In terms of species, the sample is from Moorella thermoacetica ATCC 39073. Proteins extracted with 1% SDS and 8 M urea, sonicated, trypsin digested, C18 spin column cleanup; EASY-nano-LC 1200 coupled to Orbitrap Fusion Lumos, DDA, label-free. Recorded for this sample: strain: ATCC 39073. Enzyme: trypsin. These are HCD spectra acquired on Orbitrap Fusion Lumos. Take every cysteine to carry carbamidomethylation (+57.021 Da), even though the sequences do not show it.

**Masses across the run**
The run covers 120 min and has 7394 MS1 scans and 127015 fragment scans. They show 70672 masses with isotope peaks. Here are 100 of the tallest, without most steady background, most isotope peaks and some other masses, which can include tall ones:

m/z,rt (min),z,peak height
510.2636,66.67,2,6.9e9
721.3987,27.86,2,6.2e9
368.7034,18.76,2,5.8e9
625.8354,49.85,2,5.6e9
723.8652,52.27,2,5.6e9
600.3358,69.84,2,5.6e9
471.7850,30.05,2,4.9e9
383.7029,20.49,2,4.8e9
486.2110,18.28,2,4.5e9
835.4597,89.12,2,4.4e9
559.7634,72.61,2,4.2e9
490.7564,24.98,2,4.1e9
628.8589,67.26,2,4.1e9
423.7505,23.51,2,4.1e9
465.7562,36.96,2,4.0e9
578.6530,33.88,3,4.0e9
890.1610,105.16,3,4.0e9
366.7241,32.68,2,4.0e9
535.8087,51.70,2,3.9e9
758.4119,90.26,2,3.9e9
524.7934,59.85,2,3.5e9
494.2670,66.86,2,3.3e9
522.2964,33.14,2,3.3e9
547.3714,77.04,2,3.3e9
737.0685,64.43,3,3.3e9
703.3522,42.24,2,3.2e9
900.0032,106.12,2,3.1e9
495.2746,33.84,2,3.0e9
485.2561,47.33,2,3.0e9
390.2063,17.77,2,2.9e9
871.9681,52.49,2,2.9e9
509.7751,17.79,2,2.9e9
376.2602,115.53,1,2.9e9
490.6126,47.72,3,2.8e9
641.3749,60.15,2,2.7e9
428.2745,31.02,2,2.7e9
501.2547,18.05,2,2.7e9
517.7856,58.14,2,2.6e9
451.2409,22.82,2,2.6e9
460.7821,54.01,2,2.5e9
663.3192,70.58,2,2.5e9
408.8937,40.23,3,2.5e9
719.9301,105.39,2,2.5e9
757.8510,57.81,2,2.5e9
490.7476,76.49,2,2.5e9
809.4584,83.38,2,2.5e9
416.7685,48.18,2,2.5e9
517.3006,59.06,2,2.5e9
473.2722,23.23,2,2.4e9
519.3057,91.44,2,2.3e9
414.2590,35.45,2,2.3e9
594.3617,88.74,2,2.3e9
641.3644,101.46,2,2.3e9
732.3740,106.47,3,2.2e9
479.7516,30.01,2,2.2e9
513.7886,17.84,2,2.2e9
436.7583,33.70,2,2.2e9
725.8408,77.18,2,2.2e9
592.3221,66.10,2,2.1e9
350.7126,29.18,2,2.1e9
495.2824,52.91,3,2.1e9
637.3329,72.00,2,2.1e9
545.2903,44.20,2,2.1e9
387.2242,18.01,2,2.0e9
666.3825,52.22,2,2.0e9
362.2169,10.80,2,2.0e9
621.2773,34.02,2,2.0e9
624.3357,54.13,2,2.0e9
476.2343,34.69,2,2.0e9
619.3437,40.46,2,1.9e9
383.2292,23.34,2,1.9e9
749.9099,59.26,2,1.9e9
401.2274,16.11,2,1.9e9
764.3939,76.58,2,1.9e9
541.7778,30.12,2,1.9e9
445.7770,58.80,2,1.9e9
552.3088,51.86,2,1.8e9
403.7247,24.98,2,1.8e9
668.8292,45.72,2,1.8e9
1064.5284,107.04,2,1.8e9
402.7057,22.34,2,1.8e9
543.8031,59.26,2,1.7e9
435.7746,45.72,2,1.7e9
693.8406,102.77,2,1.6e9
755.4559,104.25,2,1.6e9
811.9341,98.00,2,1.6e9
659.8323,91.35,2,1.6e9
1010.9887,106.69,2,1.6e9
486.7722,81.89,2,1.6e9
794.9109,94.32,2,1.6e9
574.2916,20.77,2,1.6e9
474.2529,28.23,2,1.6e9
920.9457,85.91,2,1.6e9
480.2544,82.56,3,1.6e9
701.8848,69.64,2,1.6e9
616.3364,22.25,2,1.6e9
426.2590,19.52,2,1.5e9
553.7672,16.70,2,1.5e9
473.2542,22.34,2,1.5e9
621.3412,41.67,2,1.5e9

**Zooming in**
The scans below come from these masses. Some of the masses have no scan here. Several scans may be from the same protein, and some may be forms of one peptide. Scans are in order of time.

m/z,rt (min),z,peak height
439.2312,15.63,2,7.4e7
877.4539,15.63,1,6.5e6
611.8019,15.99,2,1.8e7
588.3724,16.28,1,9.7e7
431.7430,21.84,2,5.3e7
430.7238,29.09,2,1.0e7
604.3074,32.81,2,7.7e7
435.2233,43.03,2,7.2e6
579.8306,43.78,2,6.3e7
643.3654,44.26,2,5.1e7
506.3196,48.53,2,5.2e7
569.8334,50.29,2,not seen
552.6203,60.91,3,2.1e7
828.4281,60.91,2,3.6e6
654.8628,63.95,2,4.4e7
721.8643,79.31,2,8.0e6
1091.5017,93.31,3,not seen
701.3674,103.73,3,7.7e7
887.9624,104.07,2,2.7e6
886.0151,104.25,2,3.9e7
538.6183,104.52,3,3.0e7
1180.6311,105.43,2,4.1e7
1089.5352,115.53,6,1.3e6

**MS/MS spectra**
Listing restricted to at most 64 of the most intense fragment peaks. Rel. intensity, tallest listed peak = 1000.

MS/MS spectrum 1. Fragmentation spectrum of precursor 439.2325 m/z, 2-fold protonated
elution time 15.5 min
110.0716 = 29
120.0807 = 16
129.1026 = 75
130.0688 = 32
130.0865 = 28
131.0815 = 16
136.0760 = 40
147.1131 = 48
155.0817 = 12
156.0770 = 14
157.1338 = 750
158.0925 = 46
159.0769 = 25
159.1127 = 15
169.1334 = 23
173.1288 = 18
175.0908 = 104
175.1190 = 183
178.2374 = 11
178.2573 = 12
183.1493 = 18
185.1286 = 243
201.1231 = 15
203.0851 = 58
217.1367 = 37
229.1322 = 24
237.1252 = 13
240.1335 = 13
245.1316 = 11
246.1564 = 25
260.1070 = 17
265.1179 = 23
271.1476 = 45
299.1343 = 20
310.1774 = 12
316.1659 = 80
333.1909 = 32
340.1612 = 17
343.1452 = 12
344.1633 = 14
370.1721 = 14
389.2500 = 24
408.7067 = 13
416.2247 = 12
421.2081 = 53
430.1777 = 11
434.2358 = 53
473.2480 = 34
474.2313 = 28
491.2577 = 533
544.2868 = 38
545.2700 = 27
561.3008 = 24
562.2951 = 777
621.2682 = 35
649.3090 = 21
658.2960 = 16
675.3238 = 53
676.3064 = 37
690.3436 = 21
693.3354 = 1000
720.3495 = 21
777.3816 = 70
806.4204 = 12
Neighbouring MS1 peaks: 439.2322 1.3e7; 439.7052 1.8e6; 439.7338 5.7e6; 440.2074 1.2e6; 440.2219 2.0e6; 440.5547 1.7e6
Rank 1: AIMAGTSAR
How sure: 99%
Source protein: FAD dependent oxidoreductase (Moth_2310, Q2RG42)
Fragment assignments: y1 175.1190; y2 246.1564; y3 333.1909; y4 434.2358; y5 491.2577; y6 562.2951; y7 693.3354; y8 806.4204; b2 185.1286; b3 316.1659; b6 545.2700; y1-NH3 158.0925; y2-NH3 229.1322; y4-H2O 416.2247; y5-H2O 473.2480; y5-NH3 474.2313; y5-H2O²⁺ 237.1252; y6-H2O 544.2868; y7-H2O 675.3238; y7-NH3 676.3064; a2 157.1338; internal GT-CO 131.0815; internal GT 159.0769; internal MA-CO 175.0908; internal MA 203.0851; internal IM-CO 217.1367; internal IM 245.1316; internal MAG 260.1070

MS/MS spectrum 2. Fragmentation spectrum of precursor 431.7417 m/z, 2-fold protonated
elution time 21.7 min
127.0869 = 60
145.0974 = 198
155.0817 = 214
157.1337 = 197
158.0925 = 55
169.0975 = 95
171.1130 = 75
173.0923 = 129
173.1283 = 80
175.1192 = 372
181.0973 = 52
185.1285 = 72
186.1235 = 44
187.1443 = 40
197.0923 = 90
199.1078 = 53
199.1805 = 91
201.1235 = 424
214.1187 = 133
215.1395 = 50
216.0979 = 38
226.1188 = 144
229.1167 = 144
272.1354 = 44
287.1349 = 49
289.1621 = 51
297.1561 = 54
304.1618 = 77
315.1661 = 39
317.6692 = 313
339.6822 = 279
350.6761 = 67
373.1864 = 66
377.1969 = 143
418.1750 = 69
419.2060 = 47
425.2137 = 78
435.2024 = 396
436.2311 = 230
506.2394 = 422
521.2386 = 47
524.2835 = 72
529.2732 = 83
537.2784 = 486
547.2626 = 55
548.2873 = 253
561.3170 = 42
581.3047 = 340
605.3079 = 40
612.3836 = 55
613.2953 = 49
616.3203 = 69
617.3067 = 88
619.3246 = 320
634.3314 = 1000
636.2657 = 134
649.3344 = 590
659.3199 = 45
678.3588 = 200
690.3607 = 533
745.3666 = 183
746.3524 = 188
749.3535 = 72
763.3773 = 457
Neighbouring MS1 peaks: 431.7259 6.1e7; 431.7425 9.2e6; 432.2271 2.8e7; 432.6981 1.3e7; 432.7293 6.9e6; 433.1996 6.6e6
Rank 1: IAPGVYSR
How sure: 90%
Source protein: FAD dependent oxidoreductase (Moth_2310, Q2RG42)
Fragment assignments: y1 175.1192; y3 425.2137; y4 524.2835; y5 581.3047; y6 678.3588; y6²⁺ 339.6822; b2 185.1285; y1-NH3 158.0925; a2 157.1337

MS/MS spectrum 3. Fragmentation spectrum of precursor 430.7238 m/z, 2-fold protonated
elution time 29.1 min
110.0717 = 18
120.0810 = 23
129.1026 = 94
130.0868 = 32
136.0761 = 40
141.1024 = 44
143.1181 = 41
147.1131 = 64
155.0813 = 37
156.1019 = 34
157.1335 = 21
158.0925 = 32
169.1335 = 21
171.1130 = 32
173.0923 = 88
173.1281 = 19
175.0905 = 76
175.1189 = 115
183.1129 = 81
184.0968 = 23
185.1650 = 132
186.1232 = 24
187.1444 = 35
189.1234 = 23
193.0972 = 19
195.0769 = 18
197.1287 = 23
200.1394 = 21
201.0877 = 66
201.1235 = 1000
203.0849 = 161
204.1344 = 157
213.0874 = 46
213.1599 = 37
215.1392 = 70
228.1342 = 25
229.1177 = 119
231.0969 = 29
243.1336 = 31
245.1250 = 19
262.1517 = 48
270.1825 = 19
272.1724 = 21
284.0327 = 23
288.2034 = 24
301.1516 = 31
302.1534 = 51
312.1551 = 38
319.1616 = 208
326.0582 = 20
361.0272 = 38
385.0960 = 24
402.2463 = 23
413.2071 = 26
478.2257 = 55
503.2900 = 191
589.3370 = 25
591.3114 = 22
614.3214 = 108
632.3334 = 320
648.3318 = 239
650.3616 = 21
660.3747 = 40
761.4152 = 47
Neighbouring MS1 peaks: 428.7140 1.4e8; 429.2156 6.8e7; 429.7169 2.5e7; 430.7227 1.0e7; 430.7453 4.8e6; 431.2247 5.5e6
Rank 1: DLETNIR
How sure: 70%
Source protein: FAD dependent oxidoreductase (Moth_2310, Q2RG42), if the peptide is right
Fragment assignments: y1 175.1189; y2 288.2034; y3 402.2463; y4 503.2900; y5 632.3334; b2 229.1177; y1-NH3 158.0925; y5-H2O 614.3214; a2 201.1235; internal NI-CO 200.1394; internal ET-H2O 213.0874; internal LE-CO 215.1392; internal NI 228.1342; internal ET 231.0969; internal LE 243.1336
Likely interfering peptide: VLGISESR/2 at m/z 430.75, with b2 213.1599; y2 262.1517; b3 270.1825; y4 478.2257; y5 591.3114; y6 648.3318; y7 761.4152

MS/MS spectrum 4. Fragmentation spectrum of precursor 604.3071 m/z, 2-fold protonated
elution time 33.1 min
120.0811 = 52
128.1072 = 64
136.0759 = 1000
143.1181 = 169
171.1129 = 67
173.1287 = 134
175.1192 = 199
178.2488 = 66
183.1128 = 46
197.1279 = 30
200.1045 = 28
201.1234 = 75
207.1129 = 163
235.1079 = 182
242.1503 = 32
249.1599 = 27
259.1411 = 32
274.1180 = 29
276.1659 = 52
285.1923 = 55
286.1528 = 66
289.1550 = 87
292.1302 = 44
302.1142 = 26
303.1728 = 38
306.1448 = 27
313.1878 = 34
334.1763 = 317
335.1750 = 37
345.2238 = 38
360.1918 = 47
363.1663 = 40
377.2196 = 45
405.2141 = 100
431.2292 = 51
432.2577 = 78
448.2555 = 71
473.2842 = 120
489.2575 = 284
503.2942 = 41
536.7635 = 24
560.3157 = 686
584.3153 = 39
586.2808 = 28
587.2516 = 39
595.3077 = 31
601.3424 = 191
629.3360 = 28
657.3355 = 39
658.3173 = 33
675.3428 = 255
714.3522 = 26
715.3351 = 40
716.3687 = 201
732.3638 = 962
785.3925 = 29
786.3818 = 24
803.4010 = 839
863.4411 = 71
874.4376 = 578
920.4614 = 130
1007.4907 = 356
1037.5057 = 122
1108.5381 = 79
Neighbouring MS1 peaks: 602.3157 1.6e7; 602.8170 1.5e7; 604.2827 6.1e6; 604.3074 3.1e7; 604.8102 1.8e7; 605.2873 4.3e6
Rank 1: GLYAAGDGAGVTR
How sure: 99%
Source protein: FAD dependent oxidoreductase (Moth_2310, Q2RG42)
Fragment assignments: y1 175.1192; y2 276.1659; y4 432.2577; y5 503.2942; y6 560.3157; y7 675.3428; y8 732.3638; y9 803.4010; y10 874.4376; y11 1037.5057; b2 171.1129; b3 334.1763; b4 405.2141; y2-NH3 259.1411; y7-H2O 657.3355; y7-NH3 658.3173; y8-H2O 714.3522; y8-NH3 715.3351; y9-H2O 785.3925; y9-NH3 786.3818; a2 143.1181; a4 377.2196; precursor-H2O²⁺ 595.3077; internal AAG 200.1045; internal YA-CO 207.1129; internal YA 235.1079; internal YAA 306.1448; internal YAAG 363.1663; Y immonium 136.0759
Likely interfering peptide: VTSGFDQGAGIR/2 at m/z 604.31, with b2 201.1234; y3 345.2238; y5 473.2842; y6 601.3424; y7 716.3687; y8 863.4411; y9 920.4614; y10 1007.4907; y11 1108.5381

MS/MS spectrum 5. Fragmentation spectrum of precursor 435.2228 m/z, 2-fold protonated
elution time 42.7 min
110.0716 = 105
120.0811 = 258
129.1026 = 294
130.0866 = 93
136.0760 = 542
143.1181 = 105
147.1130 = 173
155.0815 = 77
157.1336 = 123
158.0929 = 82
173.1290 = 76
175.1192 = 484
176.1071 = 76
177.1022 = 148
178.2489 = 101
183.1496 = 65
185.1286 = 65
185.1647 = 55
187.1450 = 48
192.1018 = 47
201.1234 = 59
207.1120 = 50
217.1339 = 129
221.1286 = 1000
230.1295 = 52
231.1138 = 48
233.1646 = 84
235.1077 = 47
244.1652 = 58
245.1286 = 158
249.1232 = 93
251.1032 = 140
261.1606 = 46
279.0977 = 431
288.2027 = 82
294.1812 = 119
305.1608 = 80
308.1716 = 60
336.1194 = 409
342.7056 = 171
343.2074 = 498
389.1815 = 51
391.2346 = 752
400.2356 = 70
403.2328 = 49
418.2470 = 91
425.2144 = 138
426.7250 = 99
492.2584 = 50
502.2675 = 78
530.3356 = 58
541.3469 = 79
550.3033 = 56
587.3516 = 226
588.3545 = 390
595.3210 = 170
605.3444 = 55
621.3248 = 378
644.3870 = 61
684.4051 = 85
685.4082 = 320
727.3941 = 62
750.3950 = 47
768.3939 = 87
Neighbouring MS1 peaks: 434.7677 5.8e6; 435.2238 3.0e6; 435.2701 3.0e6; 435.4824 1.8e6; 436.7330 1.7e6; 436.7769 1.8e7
Rank 1: TFTEPFK
How sure: 99%
Source protein: FAD dependent oxidoreductase (Moth_2310, Q2RG42)
Fragment assignments: y1 147.1130; y2 294.1812; y3 391.2346; y5 621.3248; y6 768.3939; b2 249.1232; y1-H2O 129.1026; y1-NH3 130.0866; y4-H2O 502.2675; b2-H2O 231.1138; a2 221.1286; F immonium 120.0811

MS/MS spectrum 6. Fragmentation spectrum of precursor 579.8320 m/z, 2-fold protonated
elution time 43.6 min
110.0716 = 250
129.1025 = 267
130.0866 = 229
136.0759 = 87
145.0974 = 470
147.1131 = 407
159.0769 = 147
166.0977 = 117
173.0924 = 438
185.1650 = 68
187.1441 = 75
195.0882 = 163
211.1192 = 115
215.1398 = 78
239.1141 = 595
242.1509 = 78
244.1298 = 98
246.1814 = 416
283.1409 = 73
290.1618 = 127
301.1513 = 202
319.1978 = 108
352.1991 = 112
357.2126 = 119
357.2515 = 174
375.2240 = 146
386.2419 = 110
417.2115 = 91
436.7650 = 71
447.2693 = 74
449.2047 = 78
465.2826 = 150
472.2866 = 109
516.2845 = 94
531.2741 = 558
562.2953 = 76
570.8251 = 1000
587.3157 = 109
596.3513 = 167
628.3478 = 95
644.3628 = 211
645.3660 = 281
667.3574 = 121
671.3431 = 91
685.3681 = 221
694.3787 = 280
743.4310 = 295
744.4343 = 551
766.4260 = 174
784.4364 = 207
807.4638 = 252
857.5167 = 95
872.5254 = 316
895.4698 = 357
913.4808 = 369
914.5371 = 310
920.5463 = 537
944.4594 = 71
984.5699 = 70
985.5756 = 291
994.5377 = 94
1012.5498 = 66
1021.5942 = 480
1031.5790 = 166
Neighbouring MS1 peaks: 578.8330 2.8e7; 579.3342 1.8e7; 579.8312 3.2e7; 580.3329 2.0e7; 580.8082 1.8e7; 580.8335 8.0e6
Rank 1: HTLLYGVEVK
How sure: 99%
Source protein: FAD dependent oxidoreductase (Moth_2310, Q2RG42)
Fragment assignments: y1 147.1131; y2 246.1814; y3 375.2240; y6 694.3787; y7 807.4638; y8 920.5463; y9 1021.5942; b2 239.1141; b3 352.1991; b4 465.2826; b5 628.3478; b6 685.3681; b7 784.4364; b8 913.4808; b9 1012.5498; y1-H2O 129.1025; y1-NH3 130.0866; y3-H2O 357.2126; b4-H2O 447.2693; b6-H2O 667.3574; b7-H2O 766.4260; b8-H2O 895.4698; b9-H2O 994.5377; a2 211.1192; precursor-H2O²⁺ 570.8251; internal TL-CO 187.1441; internal TL 215.1398; internal YGVE 449.2047; H immonium 110.0716; Y immonium 136.0759
Likely interfering peptide: TAAGIVLPDTAK/2 at m/z 578.83, with b2 173.0924; b3 244.1298; b4 301.1513; y3 319.1978; y6 644.3628; y7 743.4310; y10 984.5699

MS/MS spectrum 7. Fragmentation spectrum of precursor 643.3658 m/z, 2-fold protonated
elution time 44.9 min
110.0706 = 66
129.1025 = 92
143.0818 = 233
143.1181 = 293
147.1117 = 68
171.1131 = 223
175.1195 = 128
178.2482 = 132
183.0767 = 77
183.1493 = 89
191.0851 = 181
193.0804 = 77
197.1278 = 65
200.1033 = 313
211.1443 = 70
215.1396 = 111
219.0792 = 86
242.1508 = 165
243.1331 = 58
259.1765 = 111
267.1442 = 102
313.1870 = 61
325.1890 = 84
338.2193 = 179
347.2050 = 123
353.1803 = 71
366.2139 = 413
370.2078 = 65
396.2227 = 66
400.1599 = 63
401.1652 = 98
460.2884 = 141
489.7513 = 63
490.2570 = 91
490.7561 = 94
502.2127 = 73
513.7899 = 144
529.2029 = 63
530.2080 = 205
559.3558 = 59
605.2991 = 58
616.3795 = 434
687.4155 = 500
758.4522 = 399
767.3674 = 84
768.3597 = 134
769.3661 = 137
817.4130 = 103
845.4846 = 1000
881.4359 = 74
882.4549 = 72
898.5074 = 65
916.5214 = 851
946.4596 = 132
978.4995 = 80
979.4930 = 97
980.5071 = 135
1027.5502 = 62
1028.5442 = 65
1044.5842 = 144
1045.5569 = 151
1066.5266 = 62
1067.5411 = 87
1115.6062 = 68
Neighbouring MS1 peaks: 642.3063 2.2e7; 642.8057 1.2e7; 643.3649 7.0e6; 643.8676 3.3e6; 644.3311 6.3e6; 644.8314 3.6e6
Rank 1: GLAQASAAGVITAR
How sure: 99%
Source protein: FAD dependent oxidoreductase (Moth_2310, Q2RG42)
Fragment assignments: y1 175.1195; y3 347.2050; y4 460.2884; y5 559.3558; y6 616.3795; y7 687.4155; y8 758.4522; y9 845.4846; y10 916.5214; y11 1044.5842; y12 1115.6062; b2 171.1131; b3 242.1508; b4 370.2078; y10-H2O 898.5074; y11-NH3 1027.5502; y11-H2O²⁺ 513.7899; b4-NH3 353.1803; a2 143.1181; internal AA 143.0818; internal IT-H2O 197.1278; internal AQ 200.1033; internal IT 215.1396; internal LAQ 313.1870

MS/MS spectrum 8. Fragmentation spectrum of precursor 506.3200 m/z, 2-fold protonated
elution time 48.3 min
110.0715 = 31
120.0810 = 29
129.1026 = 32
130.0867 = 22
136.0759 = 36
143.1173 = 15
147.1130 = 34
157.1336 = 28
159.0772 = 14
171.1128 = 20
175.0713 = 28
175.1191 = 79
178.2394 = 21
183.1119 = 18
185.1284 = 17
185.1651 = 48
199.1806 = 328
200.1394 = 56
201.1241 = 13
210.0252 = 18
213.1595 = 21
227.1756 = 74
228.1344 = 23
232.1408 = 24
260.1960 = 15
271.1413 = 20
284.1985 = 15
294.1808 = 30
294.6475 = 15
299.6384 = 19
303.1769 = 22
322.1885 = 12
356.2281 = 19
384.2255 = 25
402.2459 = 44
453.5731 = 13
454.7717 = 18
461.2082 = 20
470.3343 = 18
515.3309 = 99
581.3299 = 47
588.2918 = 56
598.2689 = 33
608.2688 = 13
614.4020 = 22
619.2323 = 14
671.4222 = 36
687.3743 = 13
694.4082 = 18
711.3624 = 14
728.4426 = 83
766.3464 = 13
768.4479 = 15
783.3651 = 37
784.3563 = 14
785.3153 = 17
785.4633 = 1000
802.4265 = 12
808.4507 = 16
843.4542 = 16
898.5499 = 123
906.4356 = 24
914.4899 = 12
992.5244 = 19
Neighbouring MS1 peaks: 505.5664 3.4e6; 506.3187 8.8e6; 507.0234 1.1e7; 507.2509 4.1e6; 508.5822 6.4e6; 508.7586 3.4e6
Rank 1: LLGGGVLVQR
How sure: 99%
Source protein: FAD dependent oxidoreductase (Moth_2310, Q2RG42)
Fragment assignments: y1 175.1191; y2 303.1769; y3 402.2459; y4 515.3309; y5 614.4020; y6 671.4222; y7 728.4426; y8 785.4633; y9 898.5499; b2 227.1756; b3 284.1985; a2 199.1806; internal LG-CO 143.1173; internal LG 171.1128; internal VL-CO 185.1651; internal VQ-CO 200.1394; internal VL 213.1595; internal VQ 228.1344; internal GGGV 271.1413

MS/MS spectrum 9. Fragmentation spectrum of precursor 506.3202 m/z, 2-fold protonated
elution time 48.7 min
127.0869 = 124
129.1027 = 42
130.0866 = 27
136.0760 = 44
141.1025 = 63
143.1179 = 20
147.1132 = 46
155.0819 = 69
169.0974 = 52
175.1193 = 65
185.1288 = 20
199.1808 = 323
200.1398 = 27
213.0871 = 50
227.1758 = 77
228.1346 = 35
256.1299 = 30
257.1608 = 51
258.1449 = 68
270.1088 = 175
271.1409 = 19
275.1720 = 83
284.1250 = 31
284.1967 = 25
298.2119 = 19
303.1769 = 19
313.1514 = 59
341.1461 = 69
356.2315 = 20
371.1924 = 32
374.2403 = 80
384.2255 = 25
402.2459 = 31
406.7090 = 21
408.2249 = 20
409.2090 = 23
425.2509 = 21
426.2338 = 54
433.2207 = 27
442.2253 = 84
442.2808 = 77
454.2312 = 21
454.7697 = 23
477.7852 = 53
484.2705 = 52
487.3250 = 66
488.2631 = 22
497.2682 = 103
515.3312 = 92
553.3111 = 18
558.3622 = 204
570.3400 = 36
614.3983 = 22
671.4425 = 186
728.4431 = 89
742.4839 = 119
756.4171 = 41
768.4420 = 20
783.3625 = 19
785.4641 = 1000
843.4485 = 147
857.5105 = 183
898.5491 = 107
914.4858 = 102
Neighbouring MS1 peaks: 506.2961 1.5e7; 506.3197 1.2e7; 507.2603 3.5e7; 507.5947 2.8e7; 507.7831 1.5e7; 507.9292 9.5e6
The same precursor as scan 8 and at about the same time. Shared peaks include scan 8's y1, y2, y3, y4, y5, y7, y8 and y9.
Rank 1: LLGGGVLVQR
How sure: 99%
Source protein: FAD dependent oxidoreductase (Moth_2310, Q2RG42)
Fragment assignments: y1 175.1193; y2 303.1769; y3 402.2459; y4 515.3312; y5 614.3983; y7 728.4431; y8 785.4641; y9 898.5491; b2 227.1758; b3 284.1967; y8-NH3 768.4420; a2 199.1808; internal LGG 228.1346; internal GGGV 271.1409

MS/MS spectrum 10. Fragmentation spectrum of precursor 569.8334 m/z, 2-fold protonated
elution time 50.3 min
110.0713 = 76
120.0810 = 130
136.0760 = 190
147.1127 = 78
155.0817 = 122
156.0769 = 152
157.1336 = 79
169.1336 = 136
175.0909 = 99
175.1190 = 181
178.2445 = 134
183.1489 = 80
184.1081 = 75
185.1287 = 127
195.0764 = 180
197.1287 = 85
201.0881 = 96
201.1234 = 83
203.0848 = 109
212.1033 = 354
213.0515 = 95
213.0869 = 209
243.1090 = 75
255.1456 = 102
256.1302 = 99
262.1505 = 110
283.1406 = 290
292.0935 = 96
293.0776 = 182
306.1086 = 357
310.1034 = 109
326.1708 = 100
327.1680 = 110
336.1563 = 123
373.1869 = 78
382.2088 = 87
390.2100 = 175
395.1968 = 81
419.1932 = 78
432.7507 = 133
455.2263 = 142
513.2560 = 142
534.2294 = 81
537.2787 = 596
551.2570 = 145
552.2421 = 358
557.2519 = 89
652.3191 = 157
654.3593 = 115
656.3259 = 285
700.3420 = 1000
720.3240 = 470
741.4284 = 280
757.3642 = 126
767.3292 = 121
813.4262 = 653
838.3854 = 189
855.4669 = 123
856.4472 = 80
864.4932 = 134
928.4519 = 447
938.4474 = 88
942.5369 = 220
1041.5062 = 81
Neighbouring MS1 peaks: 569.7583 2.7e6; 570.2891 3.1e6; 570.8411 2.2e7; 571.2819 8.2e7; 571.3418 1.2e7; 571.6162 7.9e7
Rank 1: LAVNPVDVGVR
How sure: 90%
Source protein: FAD dependent oxidoreductase (Moth_2310, Q2RG42)
Fragment assignments: y1 175.1190; y7 741.4284; y8 855.4669; b2 185.1287; a2 157.1336

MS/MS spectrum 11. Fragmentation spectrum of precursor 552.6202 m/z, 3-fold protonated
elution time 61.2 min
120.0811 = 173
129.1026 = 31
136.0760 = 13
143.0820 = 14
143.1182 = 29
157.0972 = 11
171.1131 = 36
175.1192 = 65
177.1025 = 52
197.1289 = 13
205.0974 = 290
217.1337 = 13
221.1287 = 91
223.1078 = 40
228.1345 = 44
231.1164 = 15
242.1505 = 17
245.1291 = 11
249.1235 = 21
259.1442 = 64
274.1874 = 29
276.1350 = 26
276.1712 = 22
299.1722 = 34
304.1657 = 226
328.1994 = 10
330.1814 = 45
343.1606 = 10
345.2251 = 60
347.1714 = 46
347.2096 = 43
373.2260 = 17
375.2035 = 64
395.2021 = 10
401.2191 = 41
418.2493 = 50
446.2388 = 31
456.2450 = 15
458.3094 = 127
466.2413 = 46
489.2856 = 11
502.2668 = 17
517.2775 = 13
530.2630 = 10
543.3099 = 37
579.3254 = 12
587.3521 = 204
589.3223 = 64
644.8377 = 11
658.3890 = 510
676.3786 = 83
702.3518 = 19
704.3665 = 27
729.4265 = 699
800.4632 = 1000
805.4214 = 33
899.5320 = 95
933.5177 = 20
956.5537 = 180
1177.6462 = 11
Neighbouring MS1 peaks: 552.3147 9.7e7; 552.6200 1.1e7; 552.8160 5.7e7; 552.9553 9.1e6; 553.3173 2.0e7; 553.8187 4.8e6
Against scan 5, the neutral mass is about 786.41 Da heavier. Recurring here: scan 5's b2. Moved by the same mass: scan 5's y1 to 933.5177 (y8 here), y3 to 1177.6462 (y10 here).
Rank 1: TFTEPFKEPIAYGR
How sure: 90%
Source protein: FAD dependent oxidoreductase (Moth_2310, Q2RG42)
Fragment assignments: y1 175.1192; y3 395.2021; y4 466.2413; y5 579.3254; y6 676.3786; y7 805.4214; y8 933.5177; y10 1177.6462; y10²⁺ 589.3223; y12²⁺ 704.3665; b2 249.1235; y6-NH3²⁺ 330.1814; y11-H2O²⁺ 644.8377; b9-H2O²⁺ 530.2630; a2 221.1287; F immonium 120.0811; Y immonium 136.0760
Likely interfering peptide: FGVAAAELAVR/2 at m/z 552.31, with b2 205.0974; y2 274.1874; b3 304.1657; y3 345.2251; b4 375.2035; b5 446.2388; y4 458.3094; b6 517.2775; y5 587.3521; y6 658.3890; y7 729.4265; y8 800.4632; y9 899.5320; y10 956.5537

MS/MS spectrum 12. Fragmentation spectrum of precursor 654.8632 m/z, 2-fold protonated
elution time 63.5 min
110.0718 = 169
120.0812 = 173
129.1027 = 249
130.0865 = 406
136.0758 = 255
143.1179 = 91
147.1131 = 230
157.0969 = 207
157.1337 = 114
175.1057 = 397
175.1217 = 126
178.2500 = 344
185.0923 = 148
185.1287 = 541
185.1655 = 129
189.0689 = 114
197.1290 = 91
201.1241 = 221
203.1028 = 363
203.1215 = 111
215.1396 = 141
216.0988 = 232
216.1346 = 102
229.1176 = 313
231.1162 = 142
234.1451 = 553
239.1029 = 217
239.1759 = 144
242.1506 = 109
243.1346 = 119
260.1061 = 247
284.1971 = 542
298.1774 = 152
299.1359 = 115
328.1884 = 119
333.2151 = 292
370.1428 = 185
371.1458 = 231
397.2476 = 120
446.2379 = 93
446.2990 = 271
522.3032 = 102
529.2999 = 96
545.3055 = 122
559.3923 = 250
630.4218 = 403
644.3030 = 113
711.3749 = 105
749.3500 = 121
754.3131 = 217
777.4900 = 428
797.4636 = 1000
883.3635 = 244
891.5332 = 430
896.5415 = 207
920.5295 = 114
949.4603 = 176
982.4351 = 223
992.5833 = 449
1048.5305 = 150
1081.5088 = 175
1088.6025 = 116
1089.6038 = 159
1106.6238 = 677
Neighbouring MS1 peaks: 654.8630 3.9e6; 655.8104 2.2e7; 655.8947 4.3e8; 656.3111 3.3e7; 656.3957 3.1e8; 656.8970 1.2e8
Rank 1: TTNTNFALLVSK
How sure: 99%
Source protein: FAD dependent oxidoreductase (Moth_2310, Q2RG42)
Fragment assignments: y1 147.1131; y2 234.1451; y3 333.2151; y4 446.2990; y6 630.4218; y7 777.4900; y8 891.5332; y9 992.5833; y10 1106.6238; b2 203.1028; y1-H2O 129.1027; y1-NH3 130.0865; y2-H2O 216.1346; y10-H2O 1088.6025; y10-NH3 1089.6038; y10-NH3²⁺ 545.3055; b2-H2O 185.0923; b3-H2O 299.1359; a2 175.1057; internal AL-CO 157.1337; internal AL 185.1287; internal TN 216.0988; internal NFAL 446.2379; F immonium 120.0812

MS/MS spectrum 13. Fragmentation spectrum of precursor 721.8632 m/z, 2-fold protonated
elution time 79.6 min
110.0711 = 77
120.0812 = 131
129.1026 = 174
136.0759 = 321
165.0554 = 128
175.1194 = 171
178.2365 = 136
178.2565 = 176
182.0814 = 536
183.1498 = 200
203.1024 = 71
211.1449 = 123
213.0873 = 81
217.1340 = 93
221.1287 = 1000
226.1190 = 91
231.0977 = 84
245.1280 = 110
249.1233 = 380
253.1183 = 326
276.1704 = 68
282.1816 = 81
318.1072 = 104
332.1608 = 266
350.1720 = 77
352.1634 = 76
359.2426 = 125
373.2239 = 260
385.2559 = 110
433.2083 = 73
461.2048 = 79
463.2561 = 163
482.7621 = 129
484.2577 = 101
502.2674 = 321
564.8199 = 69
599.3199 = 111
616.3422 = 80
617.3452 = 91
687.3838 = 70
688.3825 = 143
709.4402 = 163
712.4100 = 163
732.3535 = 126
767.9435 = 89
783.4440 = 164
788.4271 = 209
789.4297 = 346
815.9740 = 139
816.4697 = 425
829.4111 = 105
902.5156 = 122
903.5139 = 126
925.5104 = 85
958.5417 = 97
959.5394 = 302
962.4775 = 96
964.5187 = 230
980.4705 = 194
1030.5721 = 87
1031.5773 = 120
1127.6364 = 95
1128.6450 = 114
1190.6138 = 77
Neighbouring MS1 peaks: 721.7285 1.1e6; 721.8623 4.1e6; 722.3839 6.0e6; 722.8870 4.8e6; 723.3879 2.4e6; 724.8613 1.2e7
Relative to scan 11, the neutral mass is about 213.13 Da lighter. The peaks in common include that scan's b2. Moved by the same mass, divided by the ion's charge: that scan's y3 to 182.0814 (y1 here), y4 to 253.1183 (y2 here), y6 to 463.2561 (y4 here), y10 to 964.5187 (y8 here), y10²⁺ to 482.7621 (y8²⁺ here).
Rank 1: TFTEPFKEPIAY
How sure: 99%
Source protein: FAD dependent oxidoreductase (Moth_2310, Q2RG42)
Fragment assignments: y1 182.0814; y2 253.1183; y4 463.2561; y8 964.5187; y8²⁺ 482.7621; b2 249.1233; b3 350.1720; b8 980.4705; b10 1190.6138; b3-H2O 332.1608; b4-H2O 461.2048; a2 221.1287; internal PIA 282.1816; internal PFK 373.2239; internal EPFK 502.2674; internal PFKEP 599.3199; F immonium 120.0812; Y immonium 136.0759

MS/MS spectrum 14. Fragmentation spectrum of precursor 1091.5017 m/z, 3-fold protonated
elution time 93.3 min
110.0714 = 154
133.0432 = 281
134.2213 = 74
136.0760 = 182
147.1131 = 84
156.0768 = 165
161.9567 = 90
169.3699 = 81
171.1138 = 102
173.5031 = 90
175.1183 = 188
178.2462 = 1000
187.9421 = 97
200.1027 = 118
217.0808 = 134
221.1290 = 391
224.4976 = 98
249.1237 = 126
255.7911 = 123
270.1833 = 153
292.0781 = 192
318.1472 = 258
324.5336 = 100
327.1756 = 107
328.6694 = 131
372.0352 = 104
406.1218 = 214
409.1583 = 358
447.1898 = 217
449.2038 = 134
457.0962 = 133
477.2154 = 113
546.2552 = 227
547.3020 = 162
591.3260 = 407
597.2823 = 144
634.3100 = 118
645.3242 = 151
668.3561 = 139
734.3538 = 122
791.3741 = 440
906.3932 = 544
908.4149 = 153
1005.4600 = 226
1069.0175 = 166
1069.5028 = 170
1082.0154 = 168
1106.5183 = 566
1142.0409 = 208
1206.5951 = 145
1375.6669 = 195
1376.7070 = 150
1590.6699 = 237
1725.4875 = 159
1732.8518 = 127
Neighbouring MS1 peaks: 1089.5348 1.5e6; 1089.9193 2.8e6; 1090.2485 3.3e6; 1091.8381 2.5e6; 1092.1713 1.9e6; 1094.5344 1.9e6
Rank 1: TFCMNPYGEVVLENNEGLVTVN[+0.9840]GHSYAEK
How sure: 90%
Source protein: FAD dependent oxidoreductase (Moth_2310, Q2RG42)
Fragment assignments: y1 147.1131; y5 597.2823; y6 734.3538; y7 791.3741; y8 906.3932; y9 1005.4600; y10 1106.5183; y13 1375.6669; b2 249.1237; b3 409.1583; a2 221.1290; internal GLV 270.1833; internal PYG 318.1472; internal CMN 406.1218; internal PYGE 447.1898; internal YGEV 449.2038; internal PYGEV 546.2552; internal PYGEVV 645.3242; H immonium 110.0714; C(cam) immonium 133.0432; Y immonium 136.0760

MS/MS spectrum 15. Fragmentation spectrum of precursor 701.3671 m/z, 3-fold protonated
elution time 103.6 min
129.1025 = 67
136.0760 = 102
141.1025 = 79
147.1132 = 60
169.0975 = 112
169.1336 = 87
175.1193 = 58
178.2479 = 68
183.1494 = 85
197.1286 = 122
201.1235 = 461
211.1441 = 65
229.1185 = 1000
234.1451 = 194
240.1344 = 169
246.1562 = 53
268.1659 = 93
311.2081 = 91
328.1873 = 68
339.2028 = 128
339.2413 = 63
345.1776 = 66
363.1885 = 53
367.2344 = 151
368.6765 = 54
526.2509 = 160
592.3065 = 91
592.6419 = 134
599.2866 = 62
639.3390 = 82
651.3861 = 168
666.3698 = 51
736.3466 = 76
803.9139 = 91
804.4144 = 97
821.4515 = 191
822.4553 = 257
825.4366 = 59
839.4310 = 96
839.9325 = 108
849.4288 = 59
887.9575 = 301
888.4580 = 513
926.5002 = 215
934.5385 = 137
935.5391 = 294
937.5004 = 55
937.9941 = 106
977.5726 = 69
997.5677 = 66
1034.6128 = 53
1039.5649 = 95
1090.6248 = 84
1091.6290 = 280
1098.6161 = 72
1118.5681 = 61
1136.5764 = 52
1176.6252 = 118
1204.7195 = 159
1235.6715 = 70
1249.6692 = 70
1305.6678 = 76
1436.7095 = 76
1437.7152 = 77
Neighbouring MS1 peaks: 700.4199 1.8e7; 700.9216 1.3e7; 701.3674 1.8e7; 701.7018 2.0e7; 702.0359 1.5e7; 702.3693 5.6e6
Rank 1: VEVPAAVMEHLTSVIYESK
How sure: 99%
Source protein: FAD dependent oxidoreductase (Moth_2310, Q2RG42)
Fragment assignments: y1 147.1132; y2 234.1451; y3 363.1885; y4 526.2509; y5 639.3390; y7 825.4366; y9 1039.5649; y11 1305.6678; y12 1436.7095; y14²⁺ 803.9139; y15²⁺ 839.4310; y16²⁺ 887.9575; y16³⁺ 592.3065; y17²⁺ 937.5004; b2 229.1185; b3 328.1873; y1-H2O 129.1025; y3-H2O 345.1776; a2 201.1235; internal PA-CO 141.1025; internal PA 169.0975; internal VP-CO 169.1336; internal VP 197.1286; internal PAA 240.1344; internal VPA 268.1659; internal VPAA 339.2028; internal PAAVME 599.2866; Y immonium 136.0760; y16³⁺ 13C 592.6419; y14²⁺ 13C 804.4144; y15²⁺ 13C 839.9325; y16²⁺ 13C 888.4580; y17²⁺ 13C 937.9941; y12 13C 1437.7152

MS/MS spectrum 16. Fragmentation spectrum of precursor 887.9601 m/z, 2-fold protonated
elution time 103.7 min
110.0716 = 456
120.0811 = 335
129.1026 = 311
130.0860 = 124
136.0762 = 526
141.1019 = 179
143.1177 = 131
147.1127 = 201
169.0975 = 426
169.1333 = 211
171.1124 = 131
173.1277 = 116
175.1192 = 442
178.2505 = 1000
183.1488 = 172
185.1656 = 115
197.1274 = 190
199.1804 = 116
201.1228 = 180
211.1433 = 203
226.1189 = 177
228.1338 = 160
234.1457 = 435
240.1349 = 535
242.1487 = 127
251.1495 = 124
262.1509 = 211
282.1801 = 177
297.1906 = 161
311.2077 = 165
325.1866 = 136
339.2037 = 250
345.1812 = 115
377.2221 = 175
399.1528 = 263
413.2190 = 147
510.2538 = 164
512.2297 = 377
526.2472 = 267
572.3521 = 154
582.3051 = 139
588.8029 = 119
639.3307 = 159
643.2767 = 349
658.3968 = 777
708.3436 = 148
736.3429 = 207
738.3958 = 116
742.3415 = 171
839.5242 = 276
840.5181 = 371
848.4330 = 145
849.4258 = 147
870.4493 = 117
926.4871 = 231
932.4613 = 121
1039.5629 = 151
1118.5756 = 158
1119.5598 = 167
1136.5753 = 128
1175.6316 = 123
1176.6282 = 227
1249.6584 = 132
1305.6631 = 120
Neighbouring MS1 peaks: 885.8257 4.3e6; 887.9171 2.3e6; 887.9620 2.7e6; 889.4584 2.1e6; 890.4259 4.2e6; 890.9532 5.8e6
Against scan 15, this peptide measures about 327.17 Da lighter. The peaks in common include scan 15's y1, y2, y4, y5, y9 and y11.
Rank 1: PAAVMEHLTSVIYESK
How sure: 99%
Source protein: FAD dependent oxidoreductase (Moth_2310, Q2RG42)
Fragment assignments: y1 147.1127; y2 234.1457; y4 526.2472; y5 639.3307; y6 738.3958; y8 926.4871; y9 1039.5629; y10 1176.6282; y11 1305.6631; b2 169.0975; b3 240.1349; b4 339.2037; b7 736.3429; b8 849.4258; b11 1136.5753; b12 1249.6584; y1-H2O 129.1026; y1-NH3 130.0860; y3-H2O 345.1812; b9-H2O 932.4613; b10-H2O²⁺ 510.2538; b11-H2O 1118.5756; a2 141.1019; a4 311.2077; a7 708.3436; internal AAV 242.1487; H immonium 110.0716; Y immonium 136.0762

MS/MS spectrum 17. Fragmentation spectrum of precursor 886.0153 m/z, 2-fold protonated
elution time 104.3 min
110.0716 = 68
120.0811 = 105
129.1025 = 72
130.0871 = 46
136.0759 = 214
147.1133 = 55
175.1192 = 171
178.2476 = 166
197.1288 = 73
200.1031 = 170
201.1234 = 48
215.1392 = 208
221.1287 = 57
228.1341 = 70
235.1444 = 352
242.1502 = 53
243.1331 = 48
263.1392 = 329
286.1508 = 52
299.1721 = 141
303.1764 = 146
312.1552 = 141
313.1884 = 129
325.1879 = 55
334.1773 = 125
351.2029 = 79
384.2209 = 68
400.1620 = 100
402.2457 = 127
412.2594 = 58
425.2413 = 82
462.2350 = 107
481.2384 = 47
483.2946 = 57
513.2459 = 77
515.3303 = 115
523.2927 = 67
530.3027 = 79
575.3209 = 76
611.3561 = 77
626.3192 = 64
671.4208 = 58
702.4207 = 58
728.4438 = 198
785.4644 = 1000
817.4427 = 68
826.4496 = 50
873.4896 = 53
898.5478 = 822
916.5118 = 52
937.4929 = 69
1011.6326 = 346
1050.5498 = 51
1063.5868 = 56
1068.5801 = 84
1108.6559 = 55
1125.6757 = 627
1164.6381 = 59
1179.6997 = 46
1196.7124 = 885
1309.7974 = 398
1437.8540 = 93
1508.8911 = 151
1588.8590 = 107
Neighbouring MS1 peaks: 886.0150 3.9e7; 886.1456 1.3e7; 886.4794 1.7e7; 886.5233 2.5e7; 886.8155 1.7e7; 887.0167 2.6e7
Relative to scan 9, this peptide measures about 759.39 Da heavier. Shared peaks include that scan's y1, y2, y3, y4, y7, y8 and y9.
Rank 1: YVAQLANLLGGGVLVQR
How sure: 99%
Source protein: FAD dependent oxidoreductase (Moth_2310, Q2RG42)
Fragment assignments: y1 175.1192; y2 303.1764; y3 402.2457; y4 515.3303; y6 671.4208; y7 728.4438; y8 785.4644; y9 898.5478; y10 1011.6326; y11 1125.6757; y12 1196.7124; y13 1309.7974; y14 1437.8540; y15 1508.8911; b2 263.1392; b3 334.1773; b4 462.2350; b5 575.3209; b8 873.4896; y2-NH3 286.1508; y11-NH3 1108.6559; a2 235.1444; internal AQ 200.1031; internal NL 228.1341; internal QL 242.1502; internal VAQ 299.1721; internal AQL 313.1884; internal VAQL 412.2594; Y immonium 136.0759

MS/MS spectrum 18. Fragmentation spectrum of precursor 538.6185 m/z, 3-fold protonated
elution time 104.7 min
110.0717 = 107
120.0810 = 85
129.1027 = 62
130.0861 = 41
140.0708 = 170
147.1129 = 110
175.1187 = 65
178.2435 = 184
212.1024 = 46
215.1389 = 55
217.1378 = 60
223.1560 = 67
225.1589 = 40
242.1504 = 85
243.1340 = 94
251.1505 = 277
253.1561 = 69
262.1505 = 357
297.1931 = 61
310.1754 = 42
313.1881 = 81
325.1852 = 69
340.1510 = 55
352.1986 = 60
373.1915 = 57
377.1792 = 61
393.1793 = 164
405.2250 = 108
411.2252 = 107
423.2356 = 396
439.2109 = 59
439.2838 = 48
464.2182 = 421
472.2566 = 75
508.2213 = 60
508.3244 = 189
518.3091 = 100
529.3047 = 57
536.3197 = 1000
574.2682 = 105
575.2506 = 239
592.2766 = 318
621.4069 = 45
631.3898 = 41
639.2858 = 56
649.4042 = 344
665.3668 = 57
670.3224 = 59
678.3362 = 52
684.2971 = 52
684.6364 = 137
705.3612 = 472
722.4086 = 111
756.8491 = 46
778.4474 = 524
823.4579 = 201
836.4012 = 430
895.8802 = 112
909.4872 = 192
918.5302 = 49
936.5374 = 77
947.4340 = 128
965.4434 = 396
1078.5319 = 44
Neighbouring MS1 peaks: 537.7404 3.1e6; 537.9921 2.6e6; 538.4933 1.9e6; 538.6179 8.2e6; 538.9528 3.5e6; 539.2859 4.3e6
Rank 1: HLTAIIEMLQAMDK
How sure: 99%
Source protein: FAD dependent oxidoreductase (Moth_2310, Q2RG42)
Fragment assignments: y1 147.1129; y3 393.1793; y4 464.2182; y5 592.2766; y6 705.3612; y7 836.4012; y8 965.4434; y9 1078.5319; b2 251.1505; b3 352.1986; b4 423.2356; b5 536.3197; b6 649.4042; b7 778.4474; b8 909.4872; y1-H2O 129.1027; y1-NH3 130.0861; y5-H2O 574.2682; y5-NH3 575.2506; y8-H2O 947.4340; b4-H2O 405.2250; b5-H2O 518.3091; b6-H2O 631.3898; a2 223.1560; a5 508.3244; a6 621.4069; internal LT 215.1389; internal LQ 242.1504; internal IE 243.1340; internal LQA 313.1881; internal MLQ 373.1915; H immonium 110.0717

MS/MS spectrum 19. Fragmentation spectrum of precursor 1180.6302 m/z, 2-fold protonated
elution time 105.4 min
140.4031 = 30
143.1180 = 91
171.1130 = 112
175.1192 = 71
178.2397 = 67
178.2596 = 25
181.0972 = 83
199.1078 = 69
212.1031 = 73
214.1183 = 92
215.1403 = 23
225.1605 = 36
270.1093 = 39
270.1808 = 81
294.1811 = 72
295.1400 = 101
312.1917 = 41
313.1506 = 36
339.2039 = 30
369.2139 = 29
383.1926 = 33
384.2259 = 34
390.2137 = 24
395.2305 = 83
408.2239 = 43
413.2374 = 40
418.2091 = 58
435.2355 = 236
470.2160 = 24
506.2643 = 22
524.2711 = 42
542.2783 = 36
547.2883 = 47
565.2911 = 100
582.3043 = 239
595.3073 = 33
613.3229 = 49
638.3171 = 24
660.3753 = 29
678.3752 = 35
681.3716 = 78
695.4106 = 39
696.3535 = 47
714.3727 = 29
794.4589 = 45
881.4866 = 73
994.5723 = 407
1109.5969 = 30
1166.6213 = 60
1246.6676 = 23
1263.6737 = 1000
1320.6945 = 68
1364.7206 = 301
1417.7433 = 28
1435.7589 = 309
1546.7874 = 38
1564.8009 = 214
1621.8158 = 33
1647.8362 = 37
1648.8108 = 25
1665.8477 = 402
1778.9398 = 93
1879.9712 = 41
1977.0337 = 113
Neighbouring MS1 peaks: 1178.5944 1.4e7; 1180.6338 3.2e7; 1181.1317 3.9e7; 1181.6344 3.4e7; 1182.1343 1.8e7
Rank 1: GLVNPTLTEATPGDLSLVFPYR
How sure: 99%
Source protein: FAD dependent oxidoreductase (Moth_2310, Q2RG42)
Fragment assignments: y1 175.1192; y3 435.2355; y4 582.3043; y5 681.3716; y6 794.4589; y7 881.4866; y8 994.5723; y9 1109.5969; y10 1166.6213; y11 1263.6737; y12 1364.7206; y13 1435.7589; y14 1564.8009; y15 1665.8477; y17 1879.9712; y18 1977.0337; b2 171.1130; b3 270.1808; b4 384.2259; b7 695.4106; b18 1778.9398; y3-NH3 418.2091; y13-H2O 1417.7433; y14-H2O 1546.7874; y15-H2O 1647.8362; y15-NH3 1648.8108; a2 143.1180; internal PT-H2O 181.0972; internal PT 199.1078; internal NP 212.1031; internal VN 214.1183; internal TL 215.1403; internal PGD 270.1093; internal PTL-H2O 294.1811; internal NPT-H2O 295.1400; internal PTL 312.1917; internal NPT 313.1506; internal PGDL 383.1926; internal PTLT 413.2374; internal PTLTE 542.2783; internal PTLTEA 613.3229

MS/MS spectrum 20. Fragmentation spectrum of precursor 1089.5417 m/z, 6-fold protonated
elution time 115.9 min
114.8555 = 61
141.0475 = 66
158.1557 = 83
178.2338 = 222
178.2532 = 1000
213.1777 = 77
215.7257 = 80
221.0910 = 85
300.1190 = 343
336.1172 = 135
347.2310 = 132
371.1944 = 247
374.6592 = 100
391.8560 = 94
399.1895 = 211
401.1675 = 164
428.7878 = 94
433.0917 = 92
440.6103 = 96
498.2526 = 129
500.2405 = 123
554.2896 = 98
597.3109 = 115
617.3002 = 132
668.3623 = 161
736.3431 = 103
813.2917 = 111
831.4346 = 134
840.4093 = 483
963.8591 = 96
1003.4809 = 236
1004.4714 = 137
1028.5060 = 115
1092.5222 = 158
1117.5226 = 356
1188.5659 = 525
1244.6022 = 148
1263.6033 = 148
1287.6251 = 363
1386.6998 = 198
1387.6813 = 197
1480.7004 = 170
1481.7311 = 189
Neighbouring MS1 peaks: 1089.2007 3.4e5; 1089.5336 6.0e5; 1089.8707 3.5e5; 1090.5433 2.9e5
Rank 1: no peptide assigned

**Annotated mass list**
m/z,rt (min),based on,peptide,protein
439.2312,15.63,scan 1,AIMAGTSAR,FAD dependent oxidoreductase (Q2RG42)
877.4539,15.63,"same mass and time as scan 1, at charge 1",AIMAGTSAR,FAD dependent oxidoreductase (Q2RG42)
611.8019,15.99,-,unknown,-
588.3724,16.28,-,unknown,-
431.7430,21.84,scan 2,IAPGVYSR,FAD dependent oxidoreductase (Q2RG42)
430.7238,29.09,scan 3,DLETNIR (uncertain),"FAD dependent oxidoreductase (Q2RG42), if the peptide is right"
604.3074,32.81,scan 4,GLYAAGDGAGVTR,FAD dependent oxidoreductase (Q2RG42)
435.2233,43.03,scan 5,TFTEPFK,FAD dependent oxidoreductase (Q2RG42)
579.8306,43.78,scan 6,HTLLYGVEVK,FAD dependent oxidoreductase (Q2RG42)
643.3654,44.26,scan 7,GLAQASAAGVITAR,FAD dependent oxidoreductase (Q2RG42)
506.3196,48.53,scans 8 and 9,LLGGGVLVQR,FAD dependent oxidoreductase (Q2RG42)
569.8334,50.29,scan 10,LAVNPVDVGVR,FAD dependent oxidoreductase (Q2RG42)
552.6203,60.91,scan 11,TFTEPFKEPIAYGR,FAD dependent oxidoreductase (Q2RG42)
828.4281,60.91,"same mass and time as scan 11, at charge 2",TFTEPFKEPIAYGR,FAD dependent oxidoreductase (Q2RG42)
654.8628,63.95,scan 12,TTNTNFALLVSK,FAD dependent oxidoreductase (Q2RG42)
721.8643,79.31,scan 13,TFTEPFKEPIAY,FAD dependent oxidoreductase (Q2RG42)
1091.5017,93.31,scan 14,TFCMNPYGEVVLENNEGLVTVN[+0.9840]GHSYAEK,FAD dependent oxidoreductase (Q2RG42)
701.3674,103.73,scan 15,VEVPAAVMEHLTSVIYESK,FAD dependent oxidoreductase (Q2RG42)
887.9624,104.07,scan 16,PAAVMEHLTSVIYESK,FAD dependent oxidoreductase (Q2RG42)
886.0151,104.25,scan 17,YVAQLANLLGGGVLVQR,FAD dependent oxidoreductase (Q2RG42)
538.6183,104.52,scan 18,HLTAIIEMLQAMDK,FAD dependent oxidoreductase (Q2RG42)
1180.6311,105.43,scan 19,GLVNPTLTEATPGDLSLVFPYR,FAD dependent oxidoreductase (Q2RG42)
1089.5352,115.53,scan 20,unknown,-

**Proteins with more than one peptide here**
- Scans 1, 2, 4, 5, 6, 7, 8, 9, 10, 11, 12, 13, 14, 15, 16, 17, 18 and 19: 17 peptides of FAD dependent oxidoreductase (Moth_2310, Q2RG42). These scans cover residues 226-255, 269-297, 299-341, 359-412 and 430-465 of its 466 residues. Scan 3 may belong here too.